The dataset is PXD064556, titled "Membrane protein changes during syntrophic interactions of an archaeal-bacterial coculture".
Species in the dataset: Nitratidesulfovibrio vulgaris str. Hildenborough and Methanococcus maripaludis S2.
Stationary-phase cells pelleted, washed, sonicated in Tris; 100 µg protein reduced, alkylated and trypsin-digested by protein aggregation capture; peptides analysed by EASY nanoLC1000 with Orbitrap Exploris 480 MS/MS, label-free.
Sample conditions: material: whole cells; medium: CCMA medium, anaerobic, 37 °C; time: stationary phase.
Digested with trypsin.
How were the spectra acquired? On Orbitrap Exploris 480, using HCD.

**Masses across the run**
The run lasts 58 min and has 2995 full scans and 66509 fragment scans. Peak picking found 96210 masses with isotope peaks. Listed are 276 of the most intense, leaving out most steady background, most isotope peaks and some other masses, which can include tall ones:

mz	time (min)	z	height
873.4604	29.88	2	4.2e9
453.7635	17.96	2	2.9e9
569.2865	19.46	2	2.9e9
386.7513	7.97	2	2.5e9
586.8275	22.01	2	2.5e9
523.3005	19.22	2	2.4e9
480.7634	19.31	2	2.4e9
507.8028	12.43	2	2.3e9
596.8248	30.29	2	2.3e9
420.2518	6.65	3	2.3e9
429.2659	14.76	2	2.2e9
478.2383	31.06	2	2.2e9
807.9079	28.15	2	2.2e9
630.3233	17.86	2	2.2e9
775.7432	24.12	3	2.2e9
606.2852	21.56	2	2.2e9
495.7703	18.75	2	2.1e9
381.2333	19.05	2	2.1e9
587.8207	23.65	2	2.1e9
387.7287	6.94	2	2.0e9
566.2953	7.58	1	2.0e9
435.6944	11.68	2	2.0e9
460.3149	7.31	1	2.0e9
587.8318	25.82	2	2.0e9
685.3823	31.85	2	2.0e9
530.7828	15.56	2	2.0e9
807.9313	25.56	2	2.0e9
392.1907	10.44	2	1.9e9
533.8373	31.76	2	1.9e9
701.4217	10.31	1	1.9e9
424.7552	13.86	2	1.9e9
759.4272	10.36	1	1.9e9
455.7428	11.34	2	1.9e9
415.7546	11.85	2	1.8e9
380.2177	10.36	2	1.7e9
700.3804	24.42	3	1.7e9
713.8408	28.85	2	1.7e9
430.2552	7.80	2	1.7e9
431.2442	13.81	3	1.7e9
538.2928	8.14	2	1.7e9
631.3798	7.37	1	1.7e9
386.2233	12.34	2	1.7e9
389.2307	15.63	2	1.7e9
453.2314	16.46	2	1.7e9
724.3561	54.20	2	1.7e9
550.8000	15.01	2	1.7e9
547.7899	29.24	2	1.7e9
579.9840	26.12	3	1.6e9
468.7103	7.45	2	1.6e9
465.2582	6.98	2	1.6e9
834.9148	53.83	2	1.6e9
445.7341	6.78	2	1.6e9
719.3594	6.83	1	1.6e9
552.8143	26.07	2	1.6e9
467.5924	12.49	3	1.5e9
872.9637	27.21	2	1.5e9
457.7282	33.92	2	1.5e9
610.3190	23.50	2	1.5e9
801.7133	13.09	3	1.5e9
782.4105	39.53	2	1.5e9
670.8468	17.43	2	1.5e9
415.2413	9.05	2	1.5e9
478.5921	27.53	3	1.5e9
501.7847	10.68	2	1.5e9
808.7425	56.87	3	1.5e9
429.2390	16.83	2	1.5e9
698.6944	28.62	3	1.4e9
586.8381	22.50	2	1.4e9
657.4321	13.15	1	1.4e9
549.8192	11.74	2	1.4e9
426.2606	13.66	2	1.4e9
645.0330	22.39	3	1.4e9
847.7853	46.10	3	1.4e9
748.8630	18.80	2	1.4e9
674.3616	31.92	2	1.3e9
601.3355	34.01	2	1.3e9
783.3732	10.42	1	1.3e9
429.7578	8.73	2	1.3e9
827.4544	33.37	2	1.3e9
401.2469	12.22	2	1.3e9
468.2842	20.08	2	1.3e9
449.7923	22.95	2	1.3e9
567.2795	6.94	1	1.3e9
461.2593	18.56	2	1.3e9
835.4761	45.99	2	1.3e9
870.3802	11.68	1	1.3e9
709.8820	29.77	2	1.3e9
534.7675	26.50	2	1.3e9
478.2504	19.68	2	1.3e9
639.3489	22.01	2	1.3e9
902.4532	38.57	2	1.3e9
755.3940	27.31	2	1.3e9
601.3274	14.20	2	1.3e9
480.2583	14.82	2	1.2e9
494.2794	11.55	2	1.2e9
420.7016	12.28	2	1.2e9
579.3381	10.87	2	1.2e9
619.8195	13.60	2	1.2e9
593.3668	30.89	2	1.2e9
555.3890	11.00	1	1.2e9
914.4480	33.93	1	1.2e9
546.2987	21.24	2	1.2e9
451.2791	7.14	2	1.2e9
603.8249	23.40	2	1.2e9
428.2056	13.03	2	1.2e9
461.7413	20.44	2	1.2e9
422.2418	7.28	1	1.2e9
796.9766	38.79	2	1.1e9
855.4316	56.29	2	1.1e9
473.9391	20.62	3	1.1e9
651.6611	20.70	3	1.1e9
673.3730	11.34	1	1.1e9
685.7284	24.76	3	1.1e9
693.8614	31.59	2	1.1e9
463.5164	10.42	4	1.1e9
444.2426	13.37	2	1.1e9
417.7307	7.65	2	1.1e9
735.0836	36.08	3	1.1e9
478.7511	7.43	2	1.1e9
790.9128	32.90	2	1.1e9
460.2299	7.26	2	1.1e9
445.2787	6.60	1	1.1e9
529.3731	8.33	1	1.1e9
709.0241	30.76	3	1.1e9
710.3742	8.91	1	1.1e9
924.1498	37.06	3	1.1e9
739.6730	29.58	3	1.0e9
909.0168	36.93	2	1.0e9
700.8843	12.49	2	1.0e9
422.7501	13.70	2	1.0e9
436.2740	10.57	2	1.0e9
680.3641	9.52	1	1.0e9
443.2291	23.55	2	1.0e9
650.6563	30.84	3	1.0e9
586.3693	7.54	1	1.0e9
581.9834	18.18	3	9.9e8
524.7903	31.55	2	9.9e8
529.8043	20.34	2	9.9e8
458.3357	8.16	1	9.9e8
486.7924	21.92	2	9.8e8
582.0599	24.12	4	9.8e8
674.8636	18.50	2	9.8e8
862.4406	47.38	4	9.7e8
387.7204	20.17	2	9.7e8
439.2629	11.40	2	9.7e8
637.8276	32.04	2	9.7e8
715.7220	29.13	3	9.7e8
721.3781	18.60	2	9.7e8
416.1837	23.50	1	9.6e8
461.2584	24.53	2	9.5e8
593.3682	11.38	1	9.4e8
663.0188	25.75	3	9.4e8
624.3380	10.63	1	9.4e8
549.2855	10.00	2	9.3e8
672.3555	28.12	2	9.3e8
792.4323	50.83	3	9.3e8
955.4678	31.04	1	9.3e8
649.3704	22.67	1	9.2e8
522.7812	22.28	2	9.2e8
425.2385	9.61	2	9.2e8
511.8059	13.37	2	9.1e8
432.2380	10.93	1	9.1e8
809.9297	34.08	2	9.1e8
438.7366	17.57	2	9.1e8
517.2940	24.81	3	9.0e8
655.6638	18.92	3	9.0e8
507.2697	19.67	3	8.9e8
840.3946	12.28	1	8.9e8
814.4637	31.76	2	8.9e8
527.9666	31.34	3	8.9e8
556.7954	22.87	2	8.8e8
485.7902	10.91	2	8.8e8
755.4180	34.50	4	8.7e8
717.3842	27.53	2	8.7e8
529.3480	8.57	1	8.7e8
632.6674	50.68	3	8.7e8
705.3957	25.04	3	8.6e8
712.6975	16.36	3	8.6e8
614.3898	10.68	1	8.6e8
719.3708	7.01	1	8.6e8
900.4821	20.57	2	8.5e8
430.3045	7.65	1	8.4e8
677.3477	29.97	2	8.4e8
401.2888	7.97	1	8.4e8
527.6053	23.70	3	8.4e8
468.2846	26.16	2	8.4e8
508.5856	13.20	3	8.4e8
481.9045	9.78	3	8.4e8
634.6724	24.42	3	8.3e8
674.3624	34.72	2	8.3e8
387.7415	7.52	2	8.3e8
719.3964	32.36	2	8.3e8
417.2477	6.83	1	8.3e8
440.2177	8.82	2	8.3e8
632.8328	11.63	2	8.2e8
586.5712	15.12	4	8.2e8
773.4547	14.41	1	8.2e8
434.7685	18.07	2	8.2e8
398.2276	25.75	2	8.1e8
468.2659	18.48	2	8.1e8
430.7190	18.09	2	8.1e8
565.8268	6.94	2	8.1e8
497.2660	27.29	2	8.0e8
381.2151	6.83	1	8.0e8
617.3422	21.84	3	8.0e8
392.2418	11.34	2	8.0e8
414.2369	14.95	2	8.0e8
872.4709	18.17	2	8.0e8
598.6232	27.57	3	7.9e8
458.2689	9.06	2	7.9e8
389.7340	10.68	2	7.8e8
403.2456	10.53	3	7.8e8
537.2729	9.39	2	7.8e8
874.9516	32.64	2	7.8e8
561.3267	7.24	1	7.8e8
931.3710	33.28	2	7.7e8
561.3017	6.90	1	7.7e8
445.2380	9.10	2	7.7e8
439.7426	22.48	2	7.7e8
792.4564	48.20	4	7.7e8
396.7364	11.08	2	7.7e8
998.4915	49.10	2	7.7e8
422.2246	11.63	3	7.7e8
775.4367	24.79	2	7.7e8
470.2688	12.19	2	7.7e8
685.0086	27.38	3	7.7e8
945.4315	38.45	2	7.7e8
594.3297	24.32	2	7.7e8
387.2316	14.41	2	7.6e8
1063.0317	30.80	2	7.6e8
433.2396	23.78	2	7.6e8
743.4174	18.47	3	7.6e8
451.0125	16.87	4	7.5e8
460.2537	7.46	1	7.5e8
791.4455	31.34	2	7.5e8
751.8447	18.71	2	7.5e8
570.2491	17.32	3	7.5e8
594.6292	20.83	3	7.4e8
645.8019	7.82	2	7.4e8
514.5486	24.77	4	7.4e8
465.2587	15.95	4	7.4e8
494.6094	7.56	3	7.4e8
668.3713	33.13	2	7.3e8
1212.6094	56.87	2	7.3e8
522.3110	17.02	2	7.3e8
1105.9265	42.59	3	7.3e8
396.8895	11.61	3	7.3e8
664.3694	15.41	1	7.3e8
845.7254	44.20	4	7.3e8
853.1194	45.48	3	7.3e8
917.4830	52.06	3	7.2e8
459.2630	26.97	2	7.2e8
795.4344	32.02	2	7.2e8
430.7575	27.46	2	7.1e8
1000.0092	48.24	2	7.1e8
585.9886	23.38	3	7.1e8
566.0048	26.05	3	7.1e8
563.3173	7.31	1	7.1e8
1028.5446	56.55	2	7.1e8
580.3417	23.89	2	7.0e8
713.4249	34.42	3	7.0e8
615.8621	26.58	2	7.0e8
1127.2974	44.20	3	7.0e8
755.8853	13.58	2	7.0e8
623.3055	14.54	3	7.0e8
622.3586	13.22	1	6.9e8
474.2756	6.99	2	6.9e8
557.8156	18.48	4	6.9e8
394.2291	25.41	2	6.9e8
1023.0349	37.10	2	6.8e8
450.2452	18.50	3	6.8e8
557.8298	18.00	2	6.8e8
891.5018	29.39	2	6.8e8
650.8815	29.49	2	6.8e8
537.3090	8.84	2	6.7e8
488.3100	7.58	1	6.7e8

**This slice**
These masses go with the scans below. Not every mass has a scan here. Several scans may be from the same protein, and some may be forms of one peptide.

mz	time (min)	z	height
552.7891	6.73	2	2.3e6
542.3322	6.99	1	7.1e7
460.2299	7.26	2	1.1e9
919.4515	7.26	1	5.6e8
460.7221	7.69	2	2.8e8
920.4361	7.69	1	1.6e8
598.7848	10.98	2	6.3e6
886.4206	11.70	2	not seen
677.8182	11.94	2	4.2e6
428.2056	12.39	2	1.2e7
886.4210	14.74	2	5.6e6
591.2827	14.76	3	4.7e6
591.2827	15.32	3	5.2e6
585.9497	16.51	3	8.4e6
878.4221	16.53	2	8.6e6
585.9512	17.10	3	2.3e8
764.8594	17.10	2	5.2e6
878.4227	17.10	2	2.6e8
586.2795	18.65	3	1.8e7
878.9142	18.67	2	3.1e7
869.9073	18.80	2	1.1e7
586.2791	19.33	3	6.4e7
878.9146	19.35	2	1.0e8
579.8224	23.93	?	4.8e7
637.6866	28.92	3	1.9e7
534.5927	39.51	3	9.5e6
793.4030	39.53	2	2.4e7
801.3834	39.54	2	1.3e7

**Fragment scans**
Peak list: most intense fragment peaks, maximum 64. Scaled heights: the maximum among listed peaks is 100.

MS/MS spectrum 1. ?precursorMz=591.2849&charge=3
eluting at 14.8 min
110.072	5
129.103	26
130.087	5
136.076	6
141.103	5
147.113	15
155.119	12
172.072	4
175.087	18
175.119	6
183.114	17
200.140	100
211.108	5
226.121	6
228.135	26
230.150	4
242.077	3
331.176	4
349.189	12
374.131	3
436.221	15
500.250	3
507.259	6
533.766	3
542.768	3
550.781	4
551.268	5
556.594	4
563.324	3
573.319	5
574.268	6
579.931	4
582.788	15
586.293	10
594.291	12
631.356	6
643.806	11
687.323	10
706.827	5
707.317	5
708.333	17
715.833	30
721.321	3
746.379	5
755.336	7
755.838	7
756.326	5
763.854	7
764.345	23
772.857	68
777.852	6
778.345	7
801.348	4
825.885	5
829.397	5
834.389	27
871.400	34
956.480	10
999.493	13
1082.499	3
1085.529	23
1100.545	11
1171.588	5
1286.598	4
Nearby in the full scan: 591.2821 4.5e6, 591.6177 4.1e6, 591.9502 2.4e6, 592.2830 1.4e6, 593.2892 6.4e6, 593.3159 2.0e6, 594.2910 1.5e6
Peptide candidates:
  NLNGSDATKYNSASW[+15.9949]K	0.90
Source protein: Porin (DVU_0799, Q72DY0, Nitratidesulfovibrio vulgaris)
Matched peaks:
ion	m/z
y1+	147.113
y2+	349.189
y3+	436.221
y4+	507.259
y5+	594.291
y6+	708.333
y7+	871.400
y8+	999.493
y8++	500.250
y9+	1100.545
y10+	1171.588
y10++	586.293
y11+	1286.598
y11++	643.806
y12++	687.323
y13++	715.833
y14++	772.857
y15++	829.397
b2+	228.135
y1-H2O+	129.103
y1-NH3+	130.087
y2-H2O+	331.176
y13-H2O++	706.827
y13-NH3++	707.317
y14-H2O++	763.854
y14-NH3++	764.345
b2-NH3+	211.108
b8-H2O+	755.336
b8-NH3+	756.326
a2+	200.140
NG internal	172.072
TK internal	230.150
NGSD internal	374.131
Imm-Y	136.076

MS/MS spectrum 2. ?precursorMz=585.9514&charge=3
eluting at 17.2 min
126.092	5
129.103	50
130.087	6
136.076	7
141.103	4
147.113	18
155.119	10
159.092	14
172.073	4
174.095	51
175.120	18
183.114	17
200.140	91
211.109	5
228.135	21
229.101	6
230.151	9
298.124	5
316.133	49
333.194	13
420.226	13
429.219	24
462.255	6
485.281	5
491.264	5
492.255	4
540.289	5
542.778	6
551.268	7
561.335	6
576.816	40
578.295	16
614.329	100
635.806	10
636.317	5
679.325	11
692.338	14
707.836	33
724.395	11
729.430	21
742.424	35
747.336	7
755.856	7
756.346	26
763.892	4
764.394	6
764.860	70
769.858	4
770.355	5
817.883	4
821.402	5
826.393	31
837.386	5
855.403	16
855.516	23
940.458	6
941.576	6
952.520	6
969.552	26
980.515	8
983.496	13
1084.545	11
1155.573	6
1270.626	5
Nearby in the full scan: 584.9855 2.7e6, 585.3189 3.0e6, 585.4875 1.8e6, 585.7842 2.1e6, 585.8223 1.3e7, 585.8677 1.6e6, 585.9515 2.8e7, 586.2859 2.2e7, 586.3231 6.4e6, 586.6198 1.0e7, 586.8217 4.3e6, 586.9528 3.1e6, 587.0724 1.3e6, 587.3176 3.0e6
Against scan 1, this peptide measures about 16.00 Da lighter. Shared peaks include that scan's b2+ and y1+. Shifted by that mass: scan 1's y2+ to 333.194, y3+ to 420.226, y4+ to 491.264, y5+ to 578.295, y6+ to 692.338.
Peptide candidates:
  NLNGSDATKYNSASWK	0.99
Source protein: Porin (DVU_0799, Q72DY0, Nitratidesulfovibrio vulgaris)
Matched peaks:
ion	m/z
y1+	147.113
y2+	333.194
y3+	420.226
y4+	491.264
y5+	578.295
y6+	692.338
y7+	855.403
y8+	983.496
y8++	492.255
y9+	1084.545
y9++	542.778
y10+	1155.573
y11++	635.806
y12++	679.325
y13++	707.836
y14++	764.860
y15++	821.402
b2+	228.135
y1-H2O+	129.103
y1-NH3+	130.087
y7-H2O+	837.386
y14-H2O++	755.856
y14-NH3++	756.346
b2-NH3+	211.109
a2+	200.140
NG internal	172.073
TK internal	230.151
Imm-Y	136.076
Imm-W	159.092

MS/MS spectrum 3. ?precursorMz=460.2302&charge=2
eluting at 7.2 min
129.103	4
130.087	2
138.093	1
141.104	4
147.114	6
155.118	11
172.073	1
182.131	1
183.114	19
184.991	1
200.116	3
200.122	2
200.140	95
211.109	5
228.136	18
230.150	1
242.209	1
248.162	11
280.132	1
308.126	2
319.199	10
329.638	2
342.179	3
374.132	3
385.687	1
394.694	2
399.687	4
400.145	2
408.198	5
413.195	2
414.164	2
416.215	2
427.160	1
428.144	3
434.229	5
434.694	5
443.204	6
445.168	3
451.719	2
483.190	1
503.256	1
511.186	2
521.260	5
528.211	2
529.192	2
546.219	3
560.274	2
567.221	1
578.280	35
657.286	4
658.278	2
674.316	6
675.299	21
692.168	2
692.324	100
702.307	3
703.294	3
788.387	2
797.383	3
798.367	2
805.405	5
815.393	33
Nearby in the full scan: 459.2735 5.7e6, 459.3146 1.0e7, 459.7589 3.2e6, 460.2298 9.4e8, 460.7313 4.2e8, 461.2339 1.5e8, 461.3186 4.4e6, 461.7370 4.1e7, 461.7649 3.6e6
Compared with scan 2, this peptide measures about 836.39 Da lighter. The peaks in common include scan 2's b2+ and y1+. Moved by the same mass: that scan's y9+ to 248.162 (y2+ here).
Peptide candidates:
  NLNGSDATK	0.99
Source protein: Porin (DVU_0799, Q72DY0, Nitratidesulfovibrio vulgaris)
Matched peaks:
ion	m/z
y1+	147.114
y2+	248.162
y3+	319.199
y4+	434.229
y5+	521.260
y6+	578.280
y7+	692.324
y8+	805.405
b2+	228.136
b3+	342.179
y1-H2O+	129.103
y1-NH3+	130.087
y2-H2O+	230.150
y4-H2O+	416.215
y6-H2O+	560.274
y7-H2O+	674.316
y7-NH3+	675.299
y8-NH3+	788.387
y8-NH3++	394.694
b2-NH3+	211.109
a2+	200.140
p-NH3++	451.719
NG internal	172.073
NGSD internal	374.132

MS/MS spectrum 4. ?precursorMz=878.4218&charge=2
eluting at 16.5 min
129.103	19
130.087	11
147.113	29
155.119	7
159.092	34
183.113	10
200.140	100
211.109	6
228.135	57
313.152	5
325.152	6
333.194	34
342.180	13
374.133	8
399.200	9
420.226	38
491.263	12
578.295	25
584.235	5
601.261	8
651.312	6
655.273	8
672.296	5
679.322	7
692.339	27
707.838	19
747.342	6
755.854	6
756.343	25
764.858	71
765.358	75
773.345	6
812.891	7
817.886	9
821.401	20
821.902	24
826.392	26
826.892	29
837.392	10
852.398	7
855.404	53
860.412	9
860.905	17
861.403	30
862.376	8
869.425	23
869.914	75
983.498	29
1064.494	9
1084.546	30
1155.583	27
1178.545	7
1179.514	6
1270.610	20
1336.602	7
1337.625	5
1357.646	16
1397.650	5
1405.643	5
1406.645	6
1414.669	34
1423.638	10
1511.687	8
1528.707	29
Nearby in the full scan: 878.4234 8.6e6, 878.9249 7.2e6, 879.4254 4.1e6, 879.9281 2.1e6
Same neutral mass as scan 2, at another charge. The peaks in common include scan 2's y7+, y8+, y9+, y10+, y12++, y13++, y14++ and y15++.
Peptide candidates:
  NLNGSDATKYNSASWK	0.99
Source protein: Porin (DVU_0799, Q72DY0, Nitratidesulfovibrio vulgaris)
Matched peaks:
ion	m/z
y1+	147.113
y2+	333.194
y3+	420.226
y4+	491.263
y5+	578.295
y6+	692.339
y7+	855.404
y8+	983.498
y9+	1084.546
y10+	1155.583
y11+	1270.610
y12+	1357.646
y12++	679.322
y13+	1414.669
y13++	707.838
y14+	1528.707
y14++	764.858
y15++	821.401
b2+	228.135
b3+	342.180
b4+	399.200
b6+	601.261
b7+	672.296
b8+	773.345
b11+	1178.545
b14+	1423.638
y1-H2O+	129.103
y1-NH3+	130.087
y7-H2O+	837.392
y13-NH3+	1397.650
y14-NH3+	1511.687
y14-H2O++	755.854
y14-NH3++	756.343
y15-NH3++	812.891
b2-NH3+	211.109
b3-NH3+	325.152
b6-NH3+	584.235
b7-NH3+	655.273
b14-H2O+	1405.643
a2+	200.140
p-NH3++	869.914
NGSD internal	374.133
Imm-W	159.092
y14++ 13C	765.358
y15++ 13C	821.902
b14-H2O+ 13C	1406.645

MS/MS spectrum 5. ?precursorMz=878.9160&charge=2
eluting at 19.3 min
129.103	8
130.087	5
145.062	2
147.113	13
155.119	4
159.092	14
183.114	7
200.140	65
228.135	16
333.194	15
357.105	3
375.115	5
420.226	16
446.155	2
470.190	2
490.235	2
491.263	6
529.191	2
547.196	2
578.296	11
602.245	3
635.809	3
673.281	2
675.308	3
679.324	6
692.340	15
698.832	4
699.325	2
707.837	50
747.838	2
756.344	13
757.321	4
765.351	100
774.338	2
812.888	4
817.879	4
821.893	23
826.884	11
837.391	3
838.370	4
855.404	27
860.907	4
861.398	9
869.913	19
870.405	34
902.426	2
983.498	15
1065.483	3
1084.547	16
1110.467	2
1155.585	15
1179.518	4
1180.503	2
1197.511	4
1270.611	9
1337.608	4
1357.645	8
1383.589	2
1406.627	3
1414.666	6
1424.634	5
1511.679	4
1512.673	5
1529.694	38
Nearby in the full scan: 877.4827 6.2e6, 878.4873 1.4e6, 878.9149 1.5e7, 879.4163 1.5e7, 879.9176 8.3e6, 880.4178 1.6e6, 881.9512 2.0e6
Compared with scan 2, this peptide measures about 0.99 Da heavier. Shared peaks include that scan's y6+, y7+, y8+, y9+, y10+, y11++, y12++ and y13++. Shifted by that mass, divided by the ion's charge: that scan's y14++ to 765.351, y15++ to 821.893.
Peptide candidates:
  NLN[+0.9840]GSDATKYNSASWK	0.99
Source protein: Porin (DVU_0799, Q72DY0, Nitratidesulfovibrio vulgaris)
Matched peaks:
ion	m/z
y1+	147.113
y2+	333.194
y3+	420.226
y4+	491.263
y5+	578.296
y6+	692.340
y7+	855.404
y8+	983.498
y9+	1084.547
y10+	1155.585
y11+	1270.611
y11++	635.809
y12+	1357.645
y12++	679.324
y13+	1414.666
y13++	707.837
y14+	1529.694
y14++	765.351
y15++	821.893
b2+	228.135
b6+	602.245
b7+	673.281
b9+	902.426
b10+	1065.483
b13+	1337.608
b14+	1424.634
y1-H2O+	129.103
y1-NH3+	130.087
y6-NH3+	675.308
y7-H2O+	837.391
y7-NH3+	838.370
y13-H2O++	698.832
y13-NH3++	699.325
y14-H2O+	1511.679
y14-NH3+	1512.673
y14-H2O++	756.344
y15-H2O++	812.888
b5-NH3+	470.190
b14-H2O+	1406.627
a2+	200.140
p-H2O++	869.913
p-NH3++	870.405
GS internal	145.062
N[+0.9840]GSD internal	375.115
Imm-W	159.092

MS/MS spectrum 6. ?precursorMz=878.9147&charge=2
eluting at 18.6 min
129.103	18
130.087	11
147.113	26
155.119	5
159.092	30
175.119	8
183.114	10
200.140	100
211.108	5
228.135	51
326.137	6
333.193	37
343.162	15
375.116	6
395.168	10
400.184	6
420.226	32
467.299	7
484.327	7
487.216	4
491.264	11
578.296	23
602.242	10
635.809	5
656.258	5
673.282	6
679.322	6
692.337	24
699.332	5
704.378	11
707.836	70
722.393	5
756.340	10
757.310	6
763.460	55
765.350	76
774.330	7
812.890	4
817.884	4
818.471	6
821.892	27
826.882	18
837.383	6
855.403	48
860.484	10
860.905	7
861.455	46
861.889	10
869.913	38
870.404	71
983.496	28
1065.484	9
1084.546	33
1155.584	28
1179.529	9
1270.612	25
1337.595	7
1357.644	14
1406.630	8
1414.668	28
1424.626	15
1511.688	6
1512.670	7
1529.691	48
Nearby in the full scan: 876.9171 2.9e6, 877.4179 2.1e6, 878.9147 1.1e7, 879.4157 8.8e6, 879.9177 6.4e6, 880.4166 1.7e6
The same precursor as scan 5. Shared peaks include that scan's y11++, y12+, y12++, y13+, y13++, y14+, y14++ and y15++.
Peptide candidates:
  NLN[+0.9840]GSDATKYNSASWK	0.99
Source protein: Porin (DVU_0799, Q72DY0, Nitratidesulfovibrio vulgaris)
Matched peaks:
ion	m/z
y1+	147.113
y2+	333.193
y3+	420.226
y4+	491.264
y5+	578.296
y6+	692.337
y7+	855.403
y8+	983.496
y9+	1084.546
y10+	1155.584
y11+	1270.612
y11++	635.809
y12+	1357.644
y12++	679.322
y13+	1414.668
y13++	707.836
y14+	1529.691
y14++	765.350
y15++	821.892
b2+	228.135
b3+	343.162
b4+	400.184
b5+	487.216
b6+	602.242
b7+	673.282
b8+	774.330
b10+	1065.484
b11+	1179.529
b13+	1337.595
b14+	1424.626
y1-H2O+	129.103
y1-NH3+	130.087
y14-H2O+	1511.688
y14-NH3+	1512.670
y14-H2O++	756.340
y15-H2O++	812.890
b2-NH3+	211.108
b3-NH3+	326.137
b7-NH3+	656.258
b8-NH3+	757.310
b14-H2O+	1406.630
a2+	200.140
p-H2O++	869.913
p-NH3++	870.404
N[+0.9840]GSD internal	375.116
Imm-W	159.092

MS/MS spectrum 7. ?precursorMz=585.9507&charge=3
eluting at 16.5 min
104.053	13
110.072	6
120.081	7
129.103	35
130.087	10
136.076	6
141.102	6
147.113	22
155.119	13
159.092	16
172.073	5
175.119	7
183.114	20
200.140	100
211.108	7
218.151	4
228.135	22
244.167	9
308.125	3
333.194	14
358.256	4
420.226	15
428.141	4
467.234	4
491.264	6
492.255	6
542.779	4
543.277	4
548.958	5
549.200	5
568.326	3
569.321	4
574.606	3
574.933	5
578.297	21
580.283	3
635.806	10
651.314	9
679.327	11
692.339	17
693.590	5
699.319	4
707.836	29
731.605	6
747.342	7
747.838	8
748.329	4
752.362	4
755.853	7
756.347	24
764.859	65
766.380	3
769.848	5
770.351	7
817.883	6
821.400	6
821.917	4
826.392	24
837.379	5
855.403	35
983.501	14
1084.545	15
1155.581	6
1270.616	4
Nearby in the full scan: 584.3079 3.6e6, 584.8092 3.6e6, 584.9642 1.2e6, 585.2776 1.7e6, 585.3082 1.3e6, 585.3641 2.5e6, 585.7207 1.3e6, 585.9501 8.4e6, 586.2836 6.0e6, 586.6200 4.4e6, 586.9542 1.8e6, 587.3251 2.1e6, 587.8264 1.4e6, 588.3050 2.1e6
The same neutral mass as scan 4, in a different charge state and at about the same time. The peaks in common include scan 4's y8+, y9+, y10+, y11+, y12++, y13++, y14++ and y15++.
Peptide candidates:
  NLNGSDATKYNSASWK	0.99
Source protein: Porin (DVU_0799, Q72DY0, Nitratidesulfovibrio vulgaris)
Matched peaks:
ion	m/z
y1+	147.113
y2+	333.194
y3+	420.226
y4+	491.264
y5+	578.297
y6+	692.339
y7+	855.403
y8+	983.501
y8++	492.255
y9+	1084.545
y9++	542.779
y10+	1155.581
y11+	1270.616
y11++	635.806
y12++	679.327
y13++	707.836
y14++	764.859
y15++	821.400
b2+	228.135
y1-H2O+	129.103
y1-NH3+	130.087
y13-NH3++	699.319
y14-H2O++	755.853
y14-NH3++	756.347
b2-NH3+	211.108
a2+	200.140
NG internal	172.073
Imm-Y	136.076
Imm-W	159.092
y9++ 13C	543.277

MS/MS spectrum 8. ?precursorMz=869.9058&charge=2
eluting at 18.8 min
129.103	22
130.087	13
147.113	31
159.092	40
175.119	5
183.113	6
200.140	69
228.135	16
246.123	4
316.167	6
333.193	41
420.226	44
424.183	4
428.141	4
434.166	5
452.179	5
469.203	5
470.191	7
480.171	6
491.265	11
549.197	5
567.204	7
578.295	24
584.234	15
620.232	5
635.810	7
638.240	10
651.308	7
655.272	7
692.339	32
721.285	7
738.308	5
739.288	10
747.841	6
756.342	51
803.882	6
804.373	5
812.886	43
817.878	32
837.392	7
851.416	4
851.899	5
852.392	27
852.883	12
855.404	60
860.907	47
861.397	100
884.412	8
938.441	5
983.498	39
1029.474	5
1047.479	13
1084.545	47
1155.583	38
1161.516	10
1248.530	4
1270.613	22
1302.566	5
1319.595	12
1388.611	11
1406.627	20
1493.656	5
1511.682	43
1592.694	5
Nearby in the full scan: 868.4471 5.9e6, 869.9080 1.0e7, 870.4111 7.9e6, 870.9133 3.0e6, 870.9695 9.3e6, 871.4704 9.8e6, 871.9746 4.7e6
Compared with scan 4, this peptide measures about 17.03 Da lighter. Shared peaks include scan 4's y4+, y5+, y6+, y7+, y8+, y9+, y10+ and y11+. Shifted by that mass: that scan's b6+ to 584.234, b7+ to 655.272, b11+ to 1161.516, b14+ to 1406.627, y14+ to 1511.682.
Peptide candidates:
  NLN[-17.0265]GSDATKYNSASWK	0.70
Source protein: Porin (DVU_0799, Q72DY0, Nitratidesulfovibrio vulgaris), if the peptide is right
Matched peaks:
ion	m/z
y1+	147.113
y2+	333.193
y3+	420.226
y4+	491.265
y5+	578.295
y6+	692.339
y7+	855.404
y8+	983.498
y9+	1084.545
y10+	1155.583
y11+	1270.613
y11++	635.810
y14+	1511.682
y14++	756.342
y15++	812.886
b2+	228.135
b5+	469.203
b6+	584.234
b7+	655.272
b9+	884.412
b10+	1047.479
b11+	1161.516
b13+	1319.595
b14+	1406.627
b15+	1592.694
y1-H2O+	129.103
y1-NH3+	130.087
y2-NH3+	316.167
y7-H2O+	837.392
y15-H2O++	803.882
y15-NH3++	804.373
b5-NH3+	452.179
b6-NH3+	567.204
b7-NH3+	638.240
b8-H2O+	738.308
b8-NH3+	739.288
b10-H2O+	1029.474
b13-NH3+	1302.566
b14-H2O+	1388.611
a2+	200.140
p-H2O++	860.907
p-NH3++	861.397
Imm-W	159.092

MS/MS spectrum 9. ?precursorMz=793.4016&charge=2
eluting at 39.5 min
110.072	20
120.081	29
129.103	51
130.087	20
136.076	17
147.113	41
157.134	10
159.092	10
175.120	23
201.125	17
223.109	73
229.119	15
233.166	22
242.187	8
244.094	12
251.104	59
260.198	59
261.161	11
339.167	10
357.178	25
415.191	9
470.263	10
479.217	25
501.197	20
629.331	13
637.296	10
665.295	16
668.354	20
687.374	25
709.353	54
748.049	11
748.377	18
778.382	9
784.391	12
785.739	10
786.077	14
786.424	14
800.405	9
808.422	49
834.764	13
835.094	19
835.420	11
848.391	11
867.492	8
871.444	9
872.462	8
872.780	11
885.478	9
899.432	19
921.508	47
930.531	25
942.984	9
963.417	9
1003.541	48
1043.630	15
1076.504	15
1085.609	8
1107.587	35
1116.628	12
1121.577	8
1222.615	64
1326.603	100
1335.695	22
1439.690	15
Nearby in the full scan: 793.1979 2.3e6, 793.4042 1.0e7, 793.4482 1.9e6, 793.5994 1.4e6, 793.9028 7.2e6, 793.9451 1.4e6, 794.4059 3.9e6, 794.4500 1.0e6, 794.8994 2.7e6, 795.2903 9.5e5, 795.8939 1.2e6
Peptide candidates:
  SYIDWIVPNTDLK plus a sodium ion in place of a proton (+21.982 Da), site not determined	0.90
Source protein: Porin (DVU_0799, Q72DY0, Nitratidesulfovibrio vulgaris)
Matched peaks:
ion	m/z
y1+	147.113
y2+	260.198
y6+	709.353
y7+	808.422
y8+	921.508
y9+	1107.587
y10+	1222.615
y11+	1335.695
y11++	668.354
b2+	251.104
b4+	479.217
b5+	665.295
b6+	778.382
b11+	1326.603
b12+	1439.690
y1-H2O+	129.103
y1-NH3+	130.087
y2-H2O+	242.187
a2+	223.109
p-H2O++	784.391
ID-CO internal	201.125
ID internal	229.119
Imm-Y	136.076
Imm-W	159.092

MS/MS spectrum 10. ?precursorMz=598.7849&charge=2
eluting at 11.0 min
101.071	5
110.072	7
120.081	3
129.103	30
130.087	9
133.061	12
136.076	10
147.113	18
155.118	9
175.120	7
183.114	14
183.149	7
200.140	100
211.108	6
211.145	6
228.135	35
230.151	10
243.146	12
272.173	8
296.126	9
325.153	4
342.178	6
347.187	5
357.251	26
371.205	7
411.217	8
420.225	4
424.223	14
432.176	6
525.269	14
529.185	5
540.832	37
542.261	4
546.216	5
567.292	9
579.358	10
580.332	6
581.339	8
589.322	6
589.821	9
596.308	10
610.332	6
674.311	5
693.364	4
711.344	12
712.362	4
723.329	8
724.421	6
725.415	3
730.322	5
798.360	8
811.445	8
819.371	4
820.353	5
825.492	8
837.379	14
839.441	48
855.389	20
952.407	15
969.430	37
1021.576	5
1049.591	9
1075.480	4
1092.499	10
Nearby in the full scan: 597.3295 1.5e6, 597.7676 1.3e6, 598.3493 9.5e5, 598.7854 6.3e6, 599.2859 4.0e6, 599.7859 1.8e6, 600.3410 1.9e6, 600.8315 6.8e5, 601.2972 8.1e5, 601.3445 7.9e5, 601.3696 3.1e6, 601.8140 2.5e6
Against scan 3, the neutral mass is about 277.11 Da heavier. Recurring here: scan 3's b2+ and b3+. Moved by the same mass: that scan's y1+ to 424.223 (y3+ here), y2+ to 525.269 (y4+ here), y3+ to 596.308 (y5+ here), y4+ to 711.344 (y6+ here), y5+ to 798.360 (y7+ here).
Peptide candidates:
  NLNGSDATKYN	0.99
Source protein: Porin (DVU_0799, Q72DY0, Nitratidesulfovibrio vulgaris)
Matched peaks:
ion	m/z
y1+	133.061
y2+	296.126
y3+	424.223
y4+	525.269
y5+	596.308
y6+	711.344
y7+	798.360
y8+	855.389
y9+	969.430
b2+	228.135
b3+	342.178
y8-H2O+	837.379
y9-NH3+	952.407
b2-NH3+	211.108
b3-NH3+	325.153
a2+	200.140
TK internal	230.151
Imm-Y	136.076

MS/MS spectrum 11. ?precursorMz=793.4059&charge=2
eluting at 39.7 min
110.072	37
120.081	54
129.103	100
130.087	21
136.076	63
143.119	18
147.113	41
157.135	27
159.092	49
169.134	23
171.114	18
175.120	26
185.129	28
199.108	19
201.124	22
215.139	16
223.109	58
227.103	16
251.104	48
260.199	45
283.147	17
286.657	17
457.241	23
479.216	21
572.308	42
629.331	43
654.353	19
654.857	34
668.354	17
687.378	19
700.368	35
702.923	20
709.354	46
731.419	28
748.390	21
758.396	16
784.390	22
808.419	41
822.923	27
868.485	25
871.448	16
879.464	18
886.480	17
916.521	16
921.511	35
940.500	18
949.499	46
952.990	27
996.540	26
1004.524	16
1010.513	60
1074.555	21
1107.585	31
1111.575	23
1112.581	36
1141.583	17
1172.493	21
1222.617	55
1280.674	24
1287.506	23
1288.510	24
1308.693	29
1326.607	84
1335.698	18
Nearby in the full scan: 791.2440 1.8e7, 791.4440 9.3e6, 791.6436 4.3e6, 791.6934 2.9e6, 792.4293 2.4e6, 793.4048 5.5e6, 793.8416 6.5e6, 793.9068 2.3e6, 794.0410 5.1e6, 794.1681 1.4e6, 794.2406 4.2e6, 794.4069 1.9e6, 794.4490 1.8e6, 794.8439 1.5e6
The same precursor as scan 9 and at about the same time. Shared peaks include scan 9's y2+, y6+, y7+, y8+, y9+, y10+, y11+ and y11++.
Peptide candidates:
  SYIDWIVPNTDLK + a sodium ion in place of a proton (+21.982 Da) (site open)	0.90
Source protein: Porin (DVU_0799, Q72DY0, Nitratidesulfovibrio vulgaris)
Matched peaks:
ion	m/z
y1+	147.113
y2+	260.199
y6+	709.354
y7+	808.419
y8+	921.511
y9+	1107.585
y10+	1222.617
y11+	1335.698
y11++	668.354
b2+	251.104
b4+	479.216
b11+	1326.607
y1-H2O+	129.103
y1-NH3+	130.087
a2+	223.109
p-H2O++	784.390
Imm-Y	136.076
Imm-W	159.092

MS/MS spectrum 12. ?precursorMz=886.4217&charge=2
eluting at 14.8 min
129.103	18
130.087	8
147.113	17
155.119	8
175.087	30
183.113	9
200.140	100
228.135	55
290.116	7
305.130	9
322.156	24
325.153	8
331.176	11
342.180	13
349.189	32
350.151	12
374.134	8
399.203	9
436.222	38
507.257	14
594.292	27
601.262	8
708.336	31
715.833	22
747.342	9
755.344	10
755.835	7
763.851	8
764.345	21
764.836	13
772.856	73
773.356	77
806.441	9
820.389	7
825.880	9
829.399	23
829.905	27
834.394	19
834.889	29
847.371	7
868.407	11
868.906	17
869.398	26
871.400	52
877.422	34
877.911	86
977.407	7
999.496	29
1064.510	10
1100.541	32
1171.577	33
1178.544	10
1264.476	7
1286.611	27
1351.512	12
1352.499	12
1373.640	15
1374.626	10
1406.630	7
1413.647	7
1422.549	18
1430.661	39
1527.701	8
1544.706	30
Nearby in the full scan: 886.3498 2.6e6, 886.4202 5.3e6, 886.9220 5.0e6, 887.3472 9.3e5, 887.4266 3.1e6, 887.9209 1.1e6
Same neutral mass as scan 1, at another charge and at about the same time. Recurring here: that scan's y7+, y8+, y9+, y10+, y11+, y13++, y14++ and y15++.
Peptide candidates:
  NLNGSDATKYNSASW[+15.9949]K	0.90
Source protein: Porin (DVU_0799, Q72DY0, Nitratidesulfovibrio vulgaris)
Matched peaks:
ion	m/z
y1+	147.113
y2+	349.189
y3+	436.222
y4+	507.257
y5+	594.292
y6+	708.336
y7+	871.400
y8+	999.496
y9+	1100.541
y10+	1171.577
y11+	1286.611
y12+	1373.640
y13+	1430.661
y13++	715.833
y14+	1544.706
y14++	772.856
y15++	829.399
b2+	228.135
b3+	342.180
b4+	399.203
b6+	601.262
b10+	1064.510
b11+	1178.544
y1-H2O+	129.103
y1-NH3+	130.087
y2-H2O+	331.176
y13-NH3+	1413.647
y14-H2O++	763.851
y14-NH3++	764.345
y15-H2O++	820.389
b3-NH3+	325.153
b14-NH3+	1406.630
a2+	200.140
p-H2O++	877.422
p-NH3++	877.911
SW[+15.9949] internal	290.116
NGSD internal	374.134
y14++ 13C	773.356
y15++ 13C	829.905

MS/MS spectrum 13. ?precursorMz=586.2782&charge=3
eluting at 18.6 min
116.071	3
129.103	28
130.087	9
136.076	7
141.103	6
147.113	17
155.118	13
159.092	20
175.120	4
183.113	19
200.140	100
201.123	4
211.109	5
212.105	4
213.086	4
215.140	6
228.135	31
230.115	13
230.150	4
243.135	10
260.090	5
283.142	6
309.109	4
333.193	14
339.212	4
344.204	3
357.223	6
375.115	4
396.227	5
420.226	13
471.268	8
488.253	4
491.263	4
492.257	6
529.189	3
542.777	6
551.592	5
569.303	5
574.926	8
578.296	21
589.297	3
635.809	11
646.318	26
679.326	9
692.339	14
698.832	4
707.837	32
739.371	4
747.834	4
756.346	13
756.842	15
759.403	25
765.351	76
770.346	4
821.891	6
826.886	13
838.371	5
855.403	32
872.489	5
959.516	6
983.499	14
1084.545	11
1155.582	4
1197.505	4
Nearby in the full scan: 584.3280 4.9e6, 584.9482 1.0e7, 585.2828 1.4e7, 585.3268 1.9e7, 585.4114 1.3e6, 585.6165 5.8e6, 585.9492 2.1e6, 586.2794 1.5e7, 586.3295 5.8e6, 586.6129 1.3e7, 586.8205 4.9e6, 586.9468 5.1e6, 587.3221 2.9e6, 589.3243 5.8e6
Same neutral mass as scan 6, in a different charge state and at about the same time. The peaks in common include scan 6's y8+, y9+, y10+, y11++, y12++, y13++, y14++ and y15++.
Peptide candidates:
  NLN[+0.9840]GSDATKYNSASWK	0.99
Source protein: Porin (DVU_0799, Q72DY0, Nitratidesulfovibrio vulgaris)
Matched peaks:
ion	m/z
y1+	147.113
y2+	333.193
y3+	420.226
y4+	491.263
y5+	578.296
y6+	692.339
y7+	855.403
y8+	983.499
y8++	492.257
y9+	1084.545
y9++	542.777
y10+	1155.582
y11++	635.809
y12++	679.326
y13++	707.837
y14++	765.351
y15++	821.891
b2+	228.135
y1-H2O+	129.103
y1-NH3+	130.087
y7-NH3+	838.371
y13-H2O++	698.832
y14-H2O++	756.346
y14-NH3++	756.842
b2-NH3+	211.109
a2+	200.140
TK internal	230.150
N[+0.9840]GS internal	260.090
N[+0.9840]GSD internal	375.115
Imm-Y	136.076
Imm-W	159.092

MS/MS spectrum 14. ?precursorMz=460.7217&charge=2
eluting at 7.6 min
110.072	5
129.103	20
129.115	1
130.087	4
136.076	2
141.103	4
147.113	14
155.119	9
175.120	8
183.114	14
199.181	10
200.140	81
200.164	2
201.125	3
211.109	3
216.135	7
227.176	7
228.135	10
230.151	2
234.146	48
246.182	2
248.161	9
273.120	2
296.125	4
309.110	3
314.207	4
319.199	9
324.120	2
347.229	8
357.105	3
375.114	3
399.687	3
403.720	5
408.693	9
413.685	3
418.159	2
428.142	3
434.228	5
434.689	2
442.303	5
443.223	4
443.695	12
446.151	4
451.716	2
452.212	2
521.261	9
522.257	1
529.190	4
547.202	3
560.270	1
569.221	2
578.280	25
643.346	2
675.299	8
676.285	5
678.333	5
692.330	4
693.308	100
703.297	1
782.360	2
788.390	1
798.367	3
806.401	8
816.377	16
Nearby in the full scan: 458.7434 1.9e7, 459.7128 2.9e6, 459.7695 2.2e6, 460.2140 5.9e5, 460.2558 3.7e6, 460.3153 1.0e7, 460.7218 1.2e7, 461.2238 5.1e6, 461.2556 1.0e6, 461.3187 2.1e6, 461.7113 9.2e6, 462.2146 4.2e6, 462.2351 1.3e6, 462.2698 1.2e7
Relative to scan 3, the neutral mass is about 0.98 Da heavier. Recurring here: that scan's b2+, y1+, y2+, y3+, y4+, y5+ and y6+. Moved by the same mass: scan 3's y7+ to 693.308.
Peptide candidates:
  NLN[+0.9840]GSDATK	0.99
Source protein: Porin (DVU_0799, Q72DY0, Nitratidesulfovibrio vulgaris)
Matched peaks:
ion	m/z
y1+	147.113
y2+	248.161
y3+	319.199
y4+	434.228
y5+	521.261
y6+	578.280
y7+	693.308
b2+	228.135
y1-H2O+	129.103
y1-NH3+	130.087
y2-H2O+	230.151
y6-H2O+	560.270
y7-H2O+	675.299
y7-NH3+	676.285
b2-NH3+	211.109
a2+	200.140
p-H2O++	451.716
p-NH3++	452.212
N[+0.9840]GSD internal	375.114

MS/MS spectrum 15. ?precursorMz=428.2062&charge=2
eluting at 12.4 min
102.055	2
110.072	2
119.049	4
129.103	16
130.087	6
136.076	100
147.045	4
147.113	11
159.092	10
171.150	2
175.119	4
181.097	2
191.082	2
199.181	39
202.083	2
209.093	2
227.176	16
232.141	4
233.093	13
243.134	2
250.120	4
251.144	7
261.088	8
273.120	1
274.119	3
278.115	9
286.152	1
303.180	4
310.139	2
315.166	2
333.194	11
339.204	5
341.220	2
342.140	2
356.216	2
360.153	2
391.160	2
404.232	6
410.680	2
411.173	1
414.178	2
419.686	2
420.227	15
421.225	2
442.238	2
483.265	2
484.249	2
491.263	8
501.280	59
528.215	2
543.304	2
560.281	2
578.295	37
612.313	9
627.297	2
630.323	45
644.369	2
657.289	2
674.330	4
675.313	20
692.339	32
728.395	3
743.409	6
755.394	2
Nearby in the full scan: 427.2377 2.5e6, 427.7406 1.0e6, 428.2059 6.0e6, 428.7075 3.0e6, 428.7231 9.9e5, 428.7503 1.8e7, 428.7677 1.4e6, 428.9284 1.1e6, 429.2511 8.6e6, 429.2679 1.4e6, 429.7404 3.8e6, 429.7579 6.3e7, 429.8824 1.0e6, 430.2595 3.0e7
Against scan 4, the neutral mass is about 900.43 Da lighter. Shared peaks include scan 4's y1+, y2+, y3+, y4+, y5+ and y6+. Shifted by that mass: scan 4's b11+ to 278.115 (b2+ here).
Peptide candidates:
  YNSASWK	0.99
Source protein: Porin (DVU_0799, Q72DY0, Nitratidesulfovibrio vulgaris)
Matched peaks:
ion	m/z
y1+	147.113
y2+	333.194
y3+	420.227
y4+	491.263
y5+	578.295
y6+	692.339
b2+	278.115
y1-H2O+	129.103
y1-NH3+	130.087
y5-H2O+	560.281
y6-H2O+	674.330
y6-NH3+	675.313
b2-NH3+	261.088
a2+	250.120
NS internal	202.083
NSA internal	273.120
SW internal	274.119
NSAS internal	360.153
Imm-Y	136.076
Imm-W	159.092

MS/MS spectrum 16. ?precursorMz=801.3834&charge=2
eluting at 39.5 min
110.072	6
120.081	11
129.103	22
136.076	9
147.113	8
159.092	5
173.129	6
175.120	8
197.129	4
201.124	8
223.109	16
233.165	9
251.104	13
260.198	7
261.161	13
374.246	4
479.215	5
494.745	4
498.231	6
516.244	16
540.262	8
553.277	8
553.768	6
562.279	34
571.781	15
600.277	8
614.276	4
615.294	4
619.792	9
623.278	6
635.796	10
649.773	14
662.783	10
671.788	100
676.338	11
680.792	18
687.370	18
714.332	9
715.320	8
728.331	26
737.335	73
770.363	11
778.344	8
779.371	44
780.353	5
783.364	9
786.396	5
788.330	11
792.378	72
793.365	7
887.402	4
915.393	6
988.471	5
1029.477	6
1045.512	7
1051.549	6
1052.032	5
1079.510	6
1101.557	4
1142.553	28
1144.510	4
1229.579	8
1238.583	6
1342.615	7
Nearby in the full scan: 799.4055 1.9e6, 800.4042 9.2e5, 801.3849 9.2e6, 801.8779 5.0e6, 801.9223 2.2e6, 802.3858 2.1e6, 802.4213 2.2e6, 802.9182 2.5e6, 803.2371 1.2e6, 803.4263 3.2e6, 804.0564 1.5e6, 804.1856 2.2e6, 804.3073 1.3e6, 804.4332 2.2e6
Peptide candidates: not identified

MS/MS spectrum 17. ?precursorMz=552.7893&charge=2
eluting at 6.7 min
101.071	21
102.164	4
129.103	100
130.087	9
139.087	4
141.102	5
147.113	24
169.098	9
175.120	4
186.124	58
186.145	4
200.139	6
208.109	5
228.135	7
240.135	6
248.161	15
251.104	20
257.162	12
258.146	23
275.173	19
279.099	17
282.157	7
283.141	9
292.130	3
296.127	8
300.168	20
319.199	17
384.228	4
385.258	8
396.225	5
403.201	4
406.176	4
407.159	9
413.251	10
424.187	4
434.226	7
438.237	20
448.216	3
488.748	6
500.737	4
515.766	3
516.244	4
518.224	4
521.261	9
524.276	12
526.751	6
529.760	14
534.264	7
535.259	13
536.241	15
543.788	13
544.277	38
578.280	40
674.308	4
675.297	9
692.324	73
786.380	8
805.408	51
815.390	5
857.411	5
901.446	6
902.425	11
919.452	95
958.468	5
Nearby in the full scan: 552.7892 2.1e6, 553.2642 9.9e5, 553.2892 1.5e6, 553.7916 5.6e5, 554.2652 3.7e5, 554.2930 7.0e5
Relative to scan 3, the neutral mass is about 185.12 Da heavier. The peaks in common include that scan's y1+, y2+, y3+, y4+, y5+, y6+, y7+ and y8+. Shifted by that mass: scan 3's b2+ to 413.251 (b4+ here).
Peptide candidates:
  GKNLNGSDATK	0.99
Source protein: Porin (DVU_0799, Q72DY0, Nitratidesulfovibrio vulgaris)
Matched peaks:
ion	m/z
y1+	147.113
y2+	248.161
y3+	319.199
y4+	434.226
y5+	521.261
y6+	578.280
y7+	692.324
y8+	805.408
y9+	919.452
y10++	524.276
b2+	186.124
b3+	300.168
b4+	413.251
b8+	786.380
b9+	857.411
b10+	958.468
y1-H2O+	129.103
y1-NH3+	130.087
y7-H2O+	674.308
y7-NH3+	675.297
y9-H2O+	901.446
y9-NH3+	902.425
y10-NH3++	515.766
b2-NH3+	169.098
b3-H2O+	282.157
b3-NH3+	283.141
b4-NH3+	396.225
a4+	385.258
p-H2O++	543.788
p-NH3++	544.277
NL-CO internal	200.139
NL internal	228.135

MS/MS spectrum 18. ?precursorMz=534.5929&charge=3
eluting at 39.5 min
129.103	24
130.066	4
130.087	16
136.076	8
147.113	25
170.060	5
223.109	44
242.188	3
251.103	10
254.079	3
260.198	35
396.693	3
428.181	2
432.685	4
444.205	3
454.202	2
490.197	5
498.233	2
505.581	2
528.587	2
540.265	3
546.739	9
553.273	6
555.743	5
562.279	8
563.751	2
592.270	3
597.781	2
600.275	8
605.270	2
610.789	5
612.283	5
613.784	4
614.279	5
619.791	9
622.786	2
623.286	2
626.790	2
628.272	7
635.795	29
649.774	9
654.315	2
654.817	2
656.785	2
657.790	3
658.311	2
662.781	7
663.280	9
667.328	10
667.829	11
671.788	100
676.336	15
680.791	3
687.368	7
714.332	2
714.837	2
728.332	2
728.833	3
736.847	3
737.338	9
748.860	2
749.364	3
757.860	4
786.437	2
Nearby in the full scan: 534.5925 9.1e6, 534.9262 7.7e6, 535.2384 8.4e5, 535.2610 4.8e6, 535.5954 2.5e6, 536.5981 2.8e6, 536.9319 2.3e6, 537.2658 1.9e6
Compared with scan 11, this peptide measures about 15.96 Da heavier. Recurring here: scan 11's b2+, y1+ and y2+. Moved by the same mass, divided by the ion's charge: that scan's y11++ to 676.336.
Peptide candidates:
  SYIDWIVPNTDLK, carrying a calcium ion in place of two protons (+37.947 Da) at an undetermined site	0.90
Source protein: Porin (DVU_0799, Q72DY0, Nitratidesulfovibrio vulgaris)
Matched peaks:
ion	m/z
y1+	147.113
y2+	260.198
y6+	687.368
y7+	786.437
y10++	619.791
y11++	676.336
y12++	757.860
y12+++	505.581
b2+	251.103
y1-H2O+	129.103
y1-NH3+	130.087
y2-H2O+	242.188
y10-H2O++	610.789
y11-H2O++	667.328
y12-H2O++	748.860
a2+	223.109
p-H2O+++	528.587
PNTD internal	428.181
Imm-Y	136.076
y11-H2O++ 13C	667.829
y12-H2O++ 13C	749.364

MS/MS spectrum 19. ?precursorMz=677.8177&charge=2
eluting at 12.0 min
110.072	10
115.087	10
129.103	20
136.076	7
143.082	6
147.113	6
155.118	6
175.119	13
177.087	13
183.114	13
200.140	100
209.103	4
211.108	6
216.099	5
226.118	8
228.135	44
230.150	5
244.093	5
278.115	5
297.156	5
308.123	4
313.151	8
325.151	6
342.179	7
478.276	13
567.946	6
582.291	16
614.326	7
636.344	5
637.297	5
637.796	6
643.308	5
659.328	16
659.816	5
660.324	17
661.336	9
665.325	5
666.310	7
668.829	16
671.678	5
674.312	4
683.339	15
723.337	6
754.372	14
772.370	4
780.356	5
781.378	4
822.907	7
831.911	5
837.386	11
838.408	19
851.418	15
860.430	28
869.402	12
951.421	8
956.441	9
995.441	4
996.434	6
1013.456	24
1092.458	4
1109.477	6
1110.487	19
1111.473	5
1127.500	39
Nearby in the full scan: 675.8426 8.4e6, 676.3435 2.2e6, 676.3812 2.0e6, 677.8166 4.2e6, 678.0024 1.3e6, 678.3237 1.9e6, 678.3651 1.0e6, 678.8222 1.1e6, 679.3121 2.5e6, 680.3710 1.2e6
Against scan 10, this peptide measures about 158.07 Da heavier. Recurring here: that scan's b2+ and b3+. Shifted by that mass: that scan's y3+ to 582.291 (y5+ here), y4+ to 683.339 (y6+ here), y5+ to 754.372 (y7+ here), y6+ to 869.402 (y8+ here), y7+ to 956.441 (y9+ here).
Peptide candidates:
  NLNGSDATKYNSA	0.99
Source protein: Porin (DVU_0799, Q72DY0, Nitratidesulfovibrio vulgaris)
Matched peaks:
ion	m/z
y2+	177.087
y5+	582.291
y6+	683.339
y7+	754.372
y8+	869.402
y9+	956.441
y10+	1013.456
y11+	1127.500
b2+	228.135
b3+	342.179
y6-H2O+	665.325
y6-NH3+	666.310
y10-H2O+	995.441
y10-NH3+	996.434
b2-NH3+	211.108
b3-NH3+	325.151
a2+	200.140
TK internal	230.150
YN internal	278.115
Imm-Y	136.076

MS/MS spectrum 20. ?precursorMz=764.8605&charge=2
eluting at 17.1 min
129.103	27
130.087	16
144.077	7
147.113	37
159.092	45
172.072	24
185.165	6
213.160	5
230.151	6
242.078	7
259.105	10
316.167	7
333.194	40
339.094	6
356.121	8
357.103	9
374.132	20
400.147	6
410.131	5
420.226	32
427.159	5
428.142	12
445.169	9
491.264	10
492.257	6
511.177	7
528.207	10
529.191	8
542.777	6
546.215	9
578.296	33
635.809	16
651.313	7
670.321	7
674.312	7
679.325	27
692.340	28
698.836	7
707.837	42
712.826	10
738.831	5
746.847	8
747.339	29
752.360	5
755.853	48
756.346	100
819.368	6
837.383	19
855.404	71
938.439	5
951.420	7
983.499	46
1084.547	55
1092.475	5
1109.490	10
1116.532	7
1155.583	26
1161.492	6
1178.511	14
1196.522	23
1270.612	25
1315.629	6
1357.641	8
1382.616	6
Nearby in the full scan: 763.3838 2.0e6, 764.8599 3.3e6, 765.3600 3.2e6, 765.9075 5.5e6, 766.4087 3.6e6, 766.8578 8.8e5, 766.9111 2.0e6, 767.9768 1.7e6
Relative to scan 4, the neutral mass is about 227.12 Da lighter. Shared peaks include that scan's y7+, y8+, y9+, y10+, y11+, y12+, y12++ and y13++. Shifted by that mass: scan 4's b4+ to 172.072 (b2+ here), b6+ to 374.132 (b4+ here), b7+ to 445.169 (b5+ here), b8+ to 546.215 (b6+ here), b11+ to 951.420 (b9+ here).
Peptide candidates:
  NGSDATKYNSASWK	0.99
Source protein: Porin (DVU_0799, Q72DY0, Nitratidesulfovibrio vulgaris)
Matched peaks:
ion	m/z
y1+	147.113
y2+	333.194
y3+	420.226
y4+	491.264
y5+	578.296
y6+	692.340
y7+	855.404
y8+	983.499
y8++	492.257
y9+	1084.547
y9++	542.777
y10+	1155.583
y11+	1270.612
y11++	635.809
y12+	1357.641
y12++	679.325
y13++	707.837
b2+	172.072
b3+	259.105
b4+	374.132
b5+	445.169
b6+	546.215
b7+	674.312
b8+	837.383
b9+	951.420
b11+	1109.490
b12+	1196.522
y1-H2O+	129.103
y1-NH3+	130.087
y2-NH3+	316.167
y12-H2O++	670.321
y13-H2O++	698.836
b3-NH3+	242.078
b4-H2O+	356.121
b4-NH3+	357.103
b5-H2O+	427.159
b5-NH3+	428.142
b6-H2O+	528.207
b6-NH3+	529.191
b8-H2O+	819.368
b12-H2O+	1178.511
a2+	144.077
p-H2O++	755.853
p-NH3++	756.346
TK internal	230.151
Imm-W	159.092

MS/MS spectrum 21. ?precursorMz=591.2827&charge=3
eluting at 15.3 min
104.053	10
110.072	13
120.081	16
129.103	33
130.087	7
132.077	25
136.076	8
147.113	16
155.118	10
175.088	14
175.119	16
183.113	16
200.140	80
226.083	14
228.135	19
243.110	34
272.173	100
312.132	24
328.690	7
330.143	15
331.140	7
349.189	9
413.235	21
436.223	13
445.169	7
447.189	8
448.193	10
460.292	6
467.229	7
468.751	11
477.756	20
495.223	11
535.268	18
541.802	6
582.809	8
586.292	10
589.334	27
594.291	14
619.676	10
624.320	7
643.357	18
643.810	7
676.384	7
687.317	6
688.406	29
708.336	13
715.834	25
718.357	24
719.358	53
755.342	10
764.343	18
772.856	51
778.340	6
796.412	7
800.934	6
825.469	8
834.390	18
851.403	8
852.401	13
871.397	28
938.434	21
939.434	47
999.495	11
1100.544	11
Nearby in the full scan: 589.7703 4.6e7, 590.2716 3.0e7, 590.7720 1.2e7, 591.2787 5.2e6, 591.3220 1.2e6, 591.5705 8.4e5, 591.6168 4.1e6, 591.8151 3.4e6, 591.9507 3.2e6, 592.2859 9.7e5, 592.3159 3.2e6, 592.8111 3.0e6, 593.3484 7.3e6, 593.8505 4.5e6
The same neutral mass as scan 12, at another charge. Recurring here: scan 12's y3+, y5+, y6+, y7+, y8+, y9+, y13++ and y14++.
Peptide candidates:
  NLNGSDATKYNSASW[+15.9949]K	0.90
Source protein: Porin (DVU_0799, Q72DY0, Nitratidesulfovibrio vulgaris)
Matched peaks:
ion	m/z
y1+	147.113
y2+	349.189
y3+	436.223
y5+	594.291
y6+	708.336
y7+	871.397
y8+	999.495
y9+	1100.544
y10++	586.292
y11++	643.810
y12++	687.317
y13++	715.834
y14++	772.856
b2+	228.135
y1-H2O+	129.103
y1-NH3+	130.087
y14-NH3++	764.343
b8-H2O+	755.342
a2+	200.140
Imm-Y	136.076

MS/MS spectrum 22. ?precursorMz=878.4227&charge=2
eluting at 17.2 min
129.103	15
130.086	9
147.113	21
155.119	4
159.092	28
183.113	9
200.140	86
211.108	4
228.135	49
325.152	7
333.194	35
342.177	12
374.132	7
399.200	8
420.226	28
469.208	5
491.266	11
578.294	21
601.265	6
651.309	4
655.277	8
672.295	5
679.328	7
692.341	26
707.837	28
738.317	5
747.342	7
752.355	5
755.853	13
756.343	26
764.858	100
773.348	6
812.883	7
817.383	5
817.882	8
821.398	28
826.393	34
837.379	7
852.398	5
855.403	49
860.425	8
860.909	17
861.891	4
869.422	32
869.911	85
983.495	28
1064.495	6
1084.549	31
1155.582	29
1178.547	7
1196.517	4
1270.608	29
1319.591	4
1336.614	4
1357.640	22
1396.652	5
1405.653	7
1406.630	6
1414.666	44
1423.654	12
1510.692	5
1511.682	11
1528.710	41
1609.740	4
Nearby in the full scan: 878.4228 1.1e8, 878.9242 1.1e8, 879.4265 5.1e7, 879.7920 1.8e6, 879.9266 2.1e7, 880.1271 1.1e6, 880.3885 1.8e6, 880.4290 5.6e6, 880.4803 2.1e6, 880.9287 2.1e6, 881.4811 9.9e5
The same neutral mass as scan 7, at another charge. Shared peaks include scan 7's y8+, y9+, y10+, y11+, y12++, y13++, y14++ and y15++.
Peptide candidates:
  NLNGSDATKYNSASWK	0.99
Source protein: Porin (DVU_0799, Q72DY0, Nitratidesulfovibrio vulgaris)
Matched peaks:
ion	m/z
y1+	147.113
y2+	333.194
y3+	420.226
y4+	491.266
y5+	578.294
y6+	692.341
y7+	855.403
y8+	983.495
y9+	1084.549
y10+	1155.582
y11+	1270.608
y12+	1357.640
y12++	679.328
y13+	1414.666
y13++	707.837
y14+	1528.710
y14++	764.858
y15++	821.398
b2+	228.135
b3+	342.177
b4+	399.200
b6+	601.265
b7+	672.295
b8+	773.348
b10+	1064.495
b11+	1178.547
b13+	1336.614
b14+	1423.654
b15+	1609.740
y1-H2O+	129.103
y1-NH3+	130.086
y13-H2O+	1396.652
y14-H2O+	1510.692
y14-NH3+	1511.682
y14-H2O++	755.853
y14-NH3++	756.343
y15-NH3++	812.883
b2-NH3+	211.108
b3-NH3+	325.152
b5-NH3+	469.208
b7-NH3+	655.277
b13-NH3+	1319.591
b14-H2O+	1405.653
b14-NH3+	1406.630
a2+	200.140
p-H2O++	869.422
p-NH3++	869.911
NGSD internal	374.132
Imm-W	159.092

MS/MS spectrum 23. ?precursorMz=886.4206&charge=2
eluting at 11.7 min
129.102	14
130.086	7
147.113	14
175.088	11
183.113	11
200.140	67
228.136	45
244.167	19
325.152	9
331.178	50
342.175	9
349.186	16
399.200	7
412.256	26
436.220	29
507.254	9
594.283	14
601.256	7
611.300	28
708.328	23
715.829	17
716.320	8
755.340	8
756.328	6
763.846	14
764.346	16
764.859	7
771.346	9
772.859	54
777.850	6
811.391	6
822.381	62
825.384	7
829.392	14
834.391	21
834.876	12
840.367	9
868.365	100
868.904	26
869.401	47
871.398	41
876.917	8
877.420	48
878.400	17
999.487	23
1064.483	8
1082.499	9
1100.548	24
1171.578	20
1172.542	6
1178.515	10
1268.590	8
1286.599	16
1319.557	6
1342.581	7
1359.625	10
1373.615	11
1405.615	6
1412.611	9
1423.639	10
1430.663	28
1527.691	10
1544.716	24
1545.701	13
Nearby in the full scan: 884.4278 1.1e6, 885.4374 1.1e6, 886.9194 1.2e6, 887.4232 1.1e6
Same neutral mass as scan 21, at another charge, but 4 min earlier. Shared peaks include that scan's y3+, y5+, y6+, y7+, y8+, y9+, y13++ and y14++.
Peptide candidates:
  NLNGSDATKYNSASW[+15.9949]K	0.90
Source protein: Porin (DVU_0799, Q72DY0, Nitratidesulfovibrio vulgaris)
Matched peaks:
ion	m/z
y1+	147.113
y2+	349.186
y3+	436.220
y4+	507.254
y5+	594.283
y6+	708.328
y7+	871.398
y8+	999.487
y9+	1100.548
y10+	1171.578
y11+	1286.599
y12+	1373.615
y13+	1430.663
y13++	715.829
y14+	1544.716
y14++	772.859
y15++	829.392
b2+	228.136
b3+	342.175
b4+	399.200
b6+	601.256
b10+	1064.483
b14+	1423.639
y1-H2O+	129.102
y1-NH3+	130.086
y2-H2O+	331.178
y11-H2O+	1268.590
y14-NH3+	1527.691
y14-H2O++	763.846
y14-NH3++	764.346
b3-NH3+	325.152
b8-H2O+	755.340
b8-NH3+	756.328
b14-H2O+	1405.615
a2+	200.140
p-H2O++	877.420

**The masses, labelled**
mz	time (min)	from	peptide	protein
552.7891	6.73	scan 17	GKNLNGSDATK	Porin (Q72DY0)
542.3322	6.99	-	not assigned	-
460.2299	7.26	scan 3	NLNGSDATK	Porin (Q72DY0)
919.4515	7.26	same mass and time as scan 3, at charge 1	NLNGSDATK	Porin (Q72DY0)
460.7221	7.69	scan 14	NLN[+0.9840]GSDATK	Porin (Q72DY0)
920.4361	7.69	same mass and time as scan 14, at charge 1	NLN[+0.9840]GSDATK	Porin (Q72DY0)
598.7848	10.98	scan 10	NLNGSDATKYN	Porin (Q72DY0)
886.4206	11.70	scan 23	NLNGSDATKYNSASW[+15.9949]K	Porin (Q72DY0)
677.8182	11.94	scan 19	NLNGSDATKYNSA	Porin (Q72DY0)
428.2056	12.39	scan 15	YNSASWK	Porin (Q72DY0)
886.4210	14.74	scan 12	NLNGSDATKYNSASW[+15.9949]K	Porin (Q72DY0)
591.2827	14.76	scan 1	NLNGSDATKYNSASW[+15.9949]K	Porin (Q72DY0)
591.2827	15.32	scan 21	NLNGSDATKYNSASW[+15.9949]K	Porin (Q72DY0)
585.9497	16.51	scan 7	NLNGSDATKYNSASWK	Porin (Q72DY0)
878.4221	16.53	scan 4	NLNGSDATKYNSASWK	Porin (Q72DY0)
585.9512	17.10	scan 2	NLNGSDATKYNSASWK	Porin (Q72DY0)
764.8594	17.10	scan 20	NGSDATKYNSASWK	Porin (Q72DY0)
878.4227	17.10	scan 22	NLNGSDATKYNSASWK	Porin (Q72DY0)
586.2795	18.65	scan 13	NLN[+0.9840]GSDATKYNSASWK	Porin (Q72DY0)
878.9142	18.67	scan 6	NLN[+0.9840]GSDATKYNSASWK	Porin (Q72DY0)
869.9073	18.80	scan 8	NLN[-17.0265]GSDATKYNSASWK (uncertain)	Porin (Q72DY0), if the peptide is right
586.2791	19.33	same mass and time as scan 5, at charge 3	NLN[+0.9840]GSDATKYNSASWK	Porin (Q72DY0)
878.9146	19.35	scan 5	NLN[+0.9840]GSDATKYNSASWK	Porin (Q72DY0)
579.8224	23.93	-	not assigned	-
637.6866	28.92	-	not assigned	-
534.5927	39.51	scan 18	SYIDWIVPNTDLK plus a calcium ion in place of two protons (+37.947 Da), site not determined	Porin (Q72DY0)
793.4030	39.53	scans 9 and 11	SYIDWIVPNTDLK plus a sodium ion in place of a proton (+21.982 Da), site not determined	Porin (Q72DY0)
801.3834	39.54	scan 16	not assigned	-

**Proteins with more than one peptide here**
- Scans 1, 2, 3, 4, 5, 6, 7, 9, 10, 11, 12, 13, 14, 15, 17, 18, 19, 20, 21, 22 and 23: 8 peptides of Porin (DVU_0799, Q72DY0, Nitratidesulfovibrio vulgaris). These scans cover residues 107-119 and 208-225 of its 466 residues. Scan 8 may belong here too.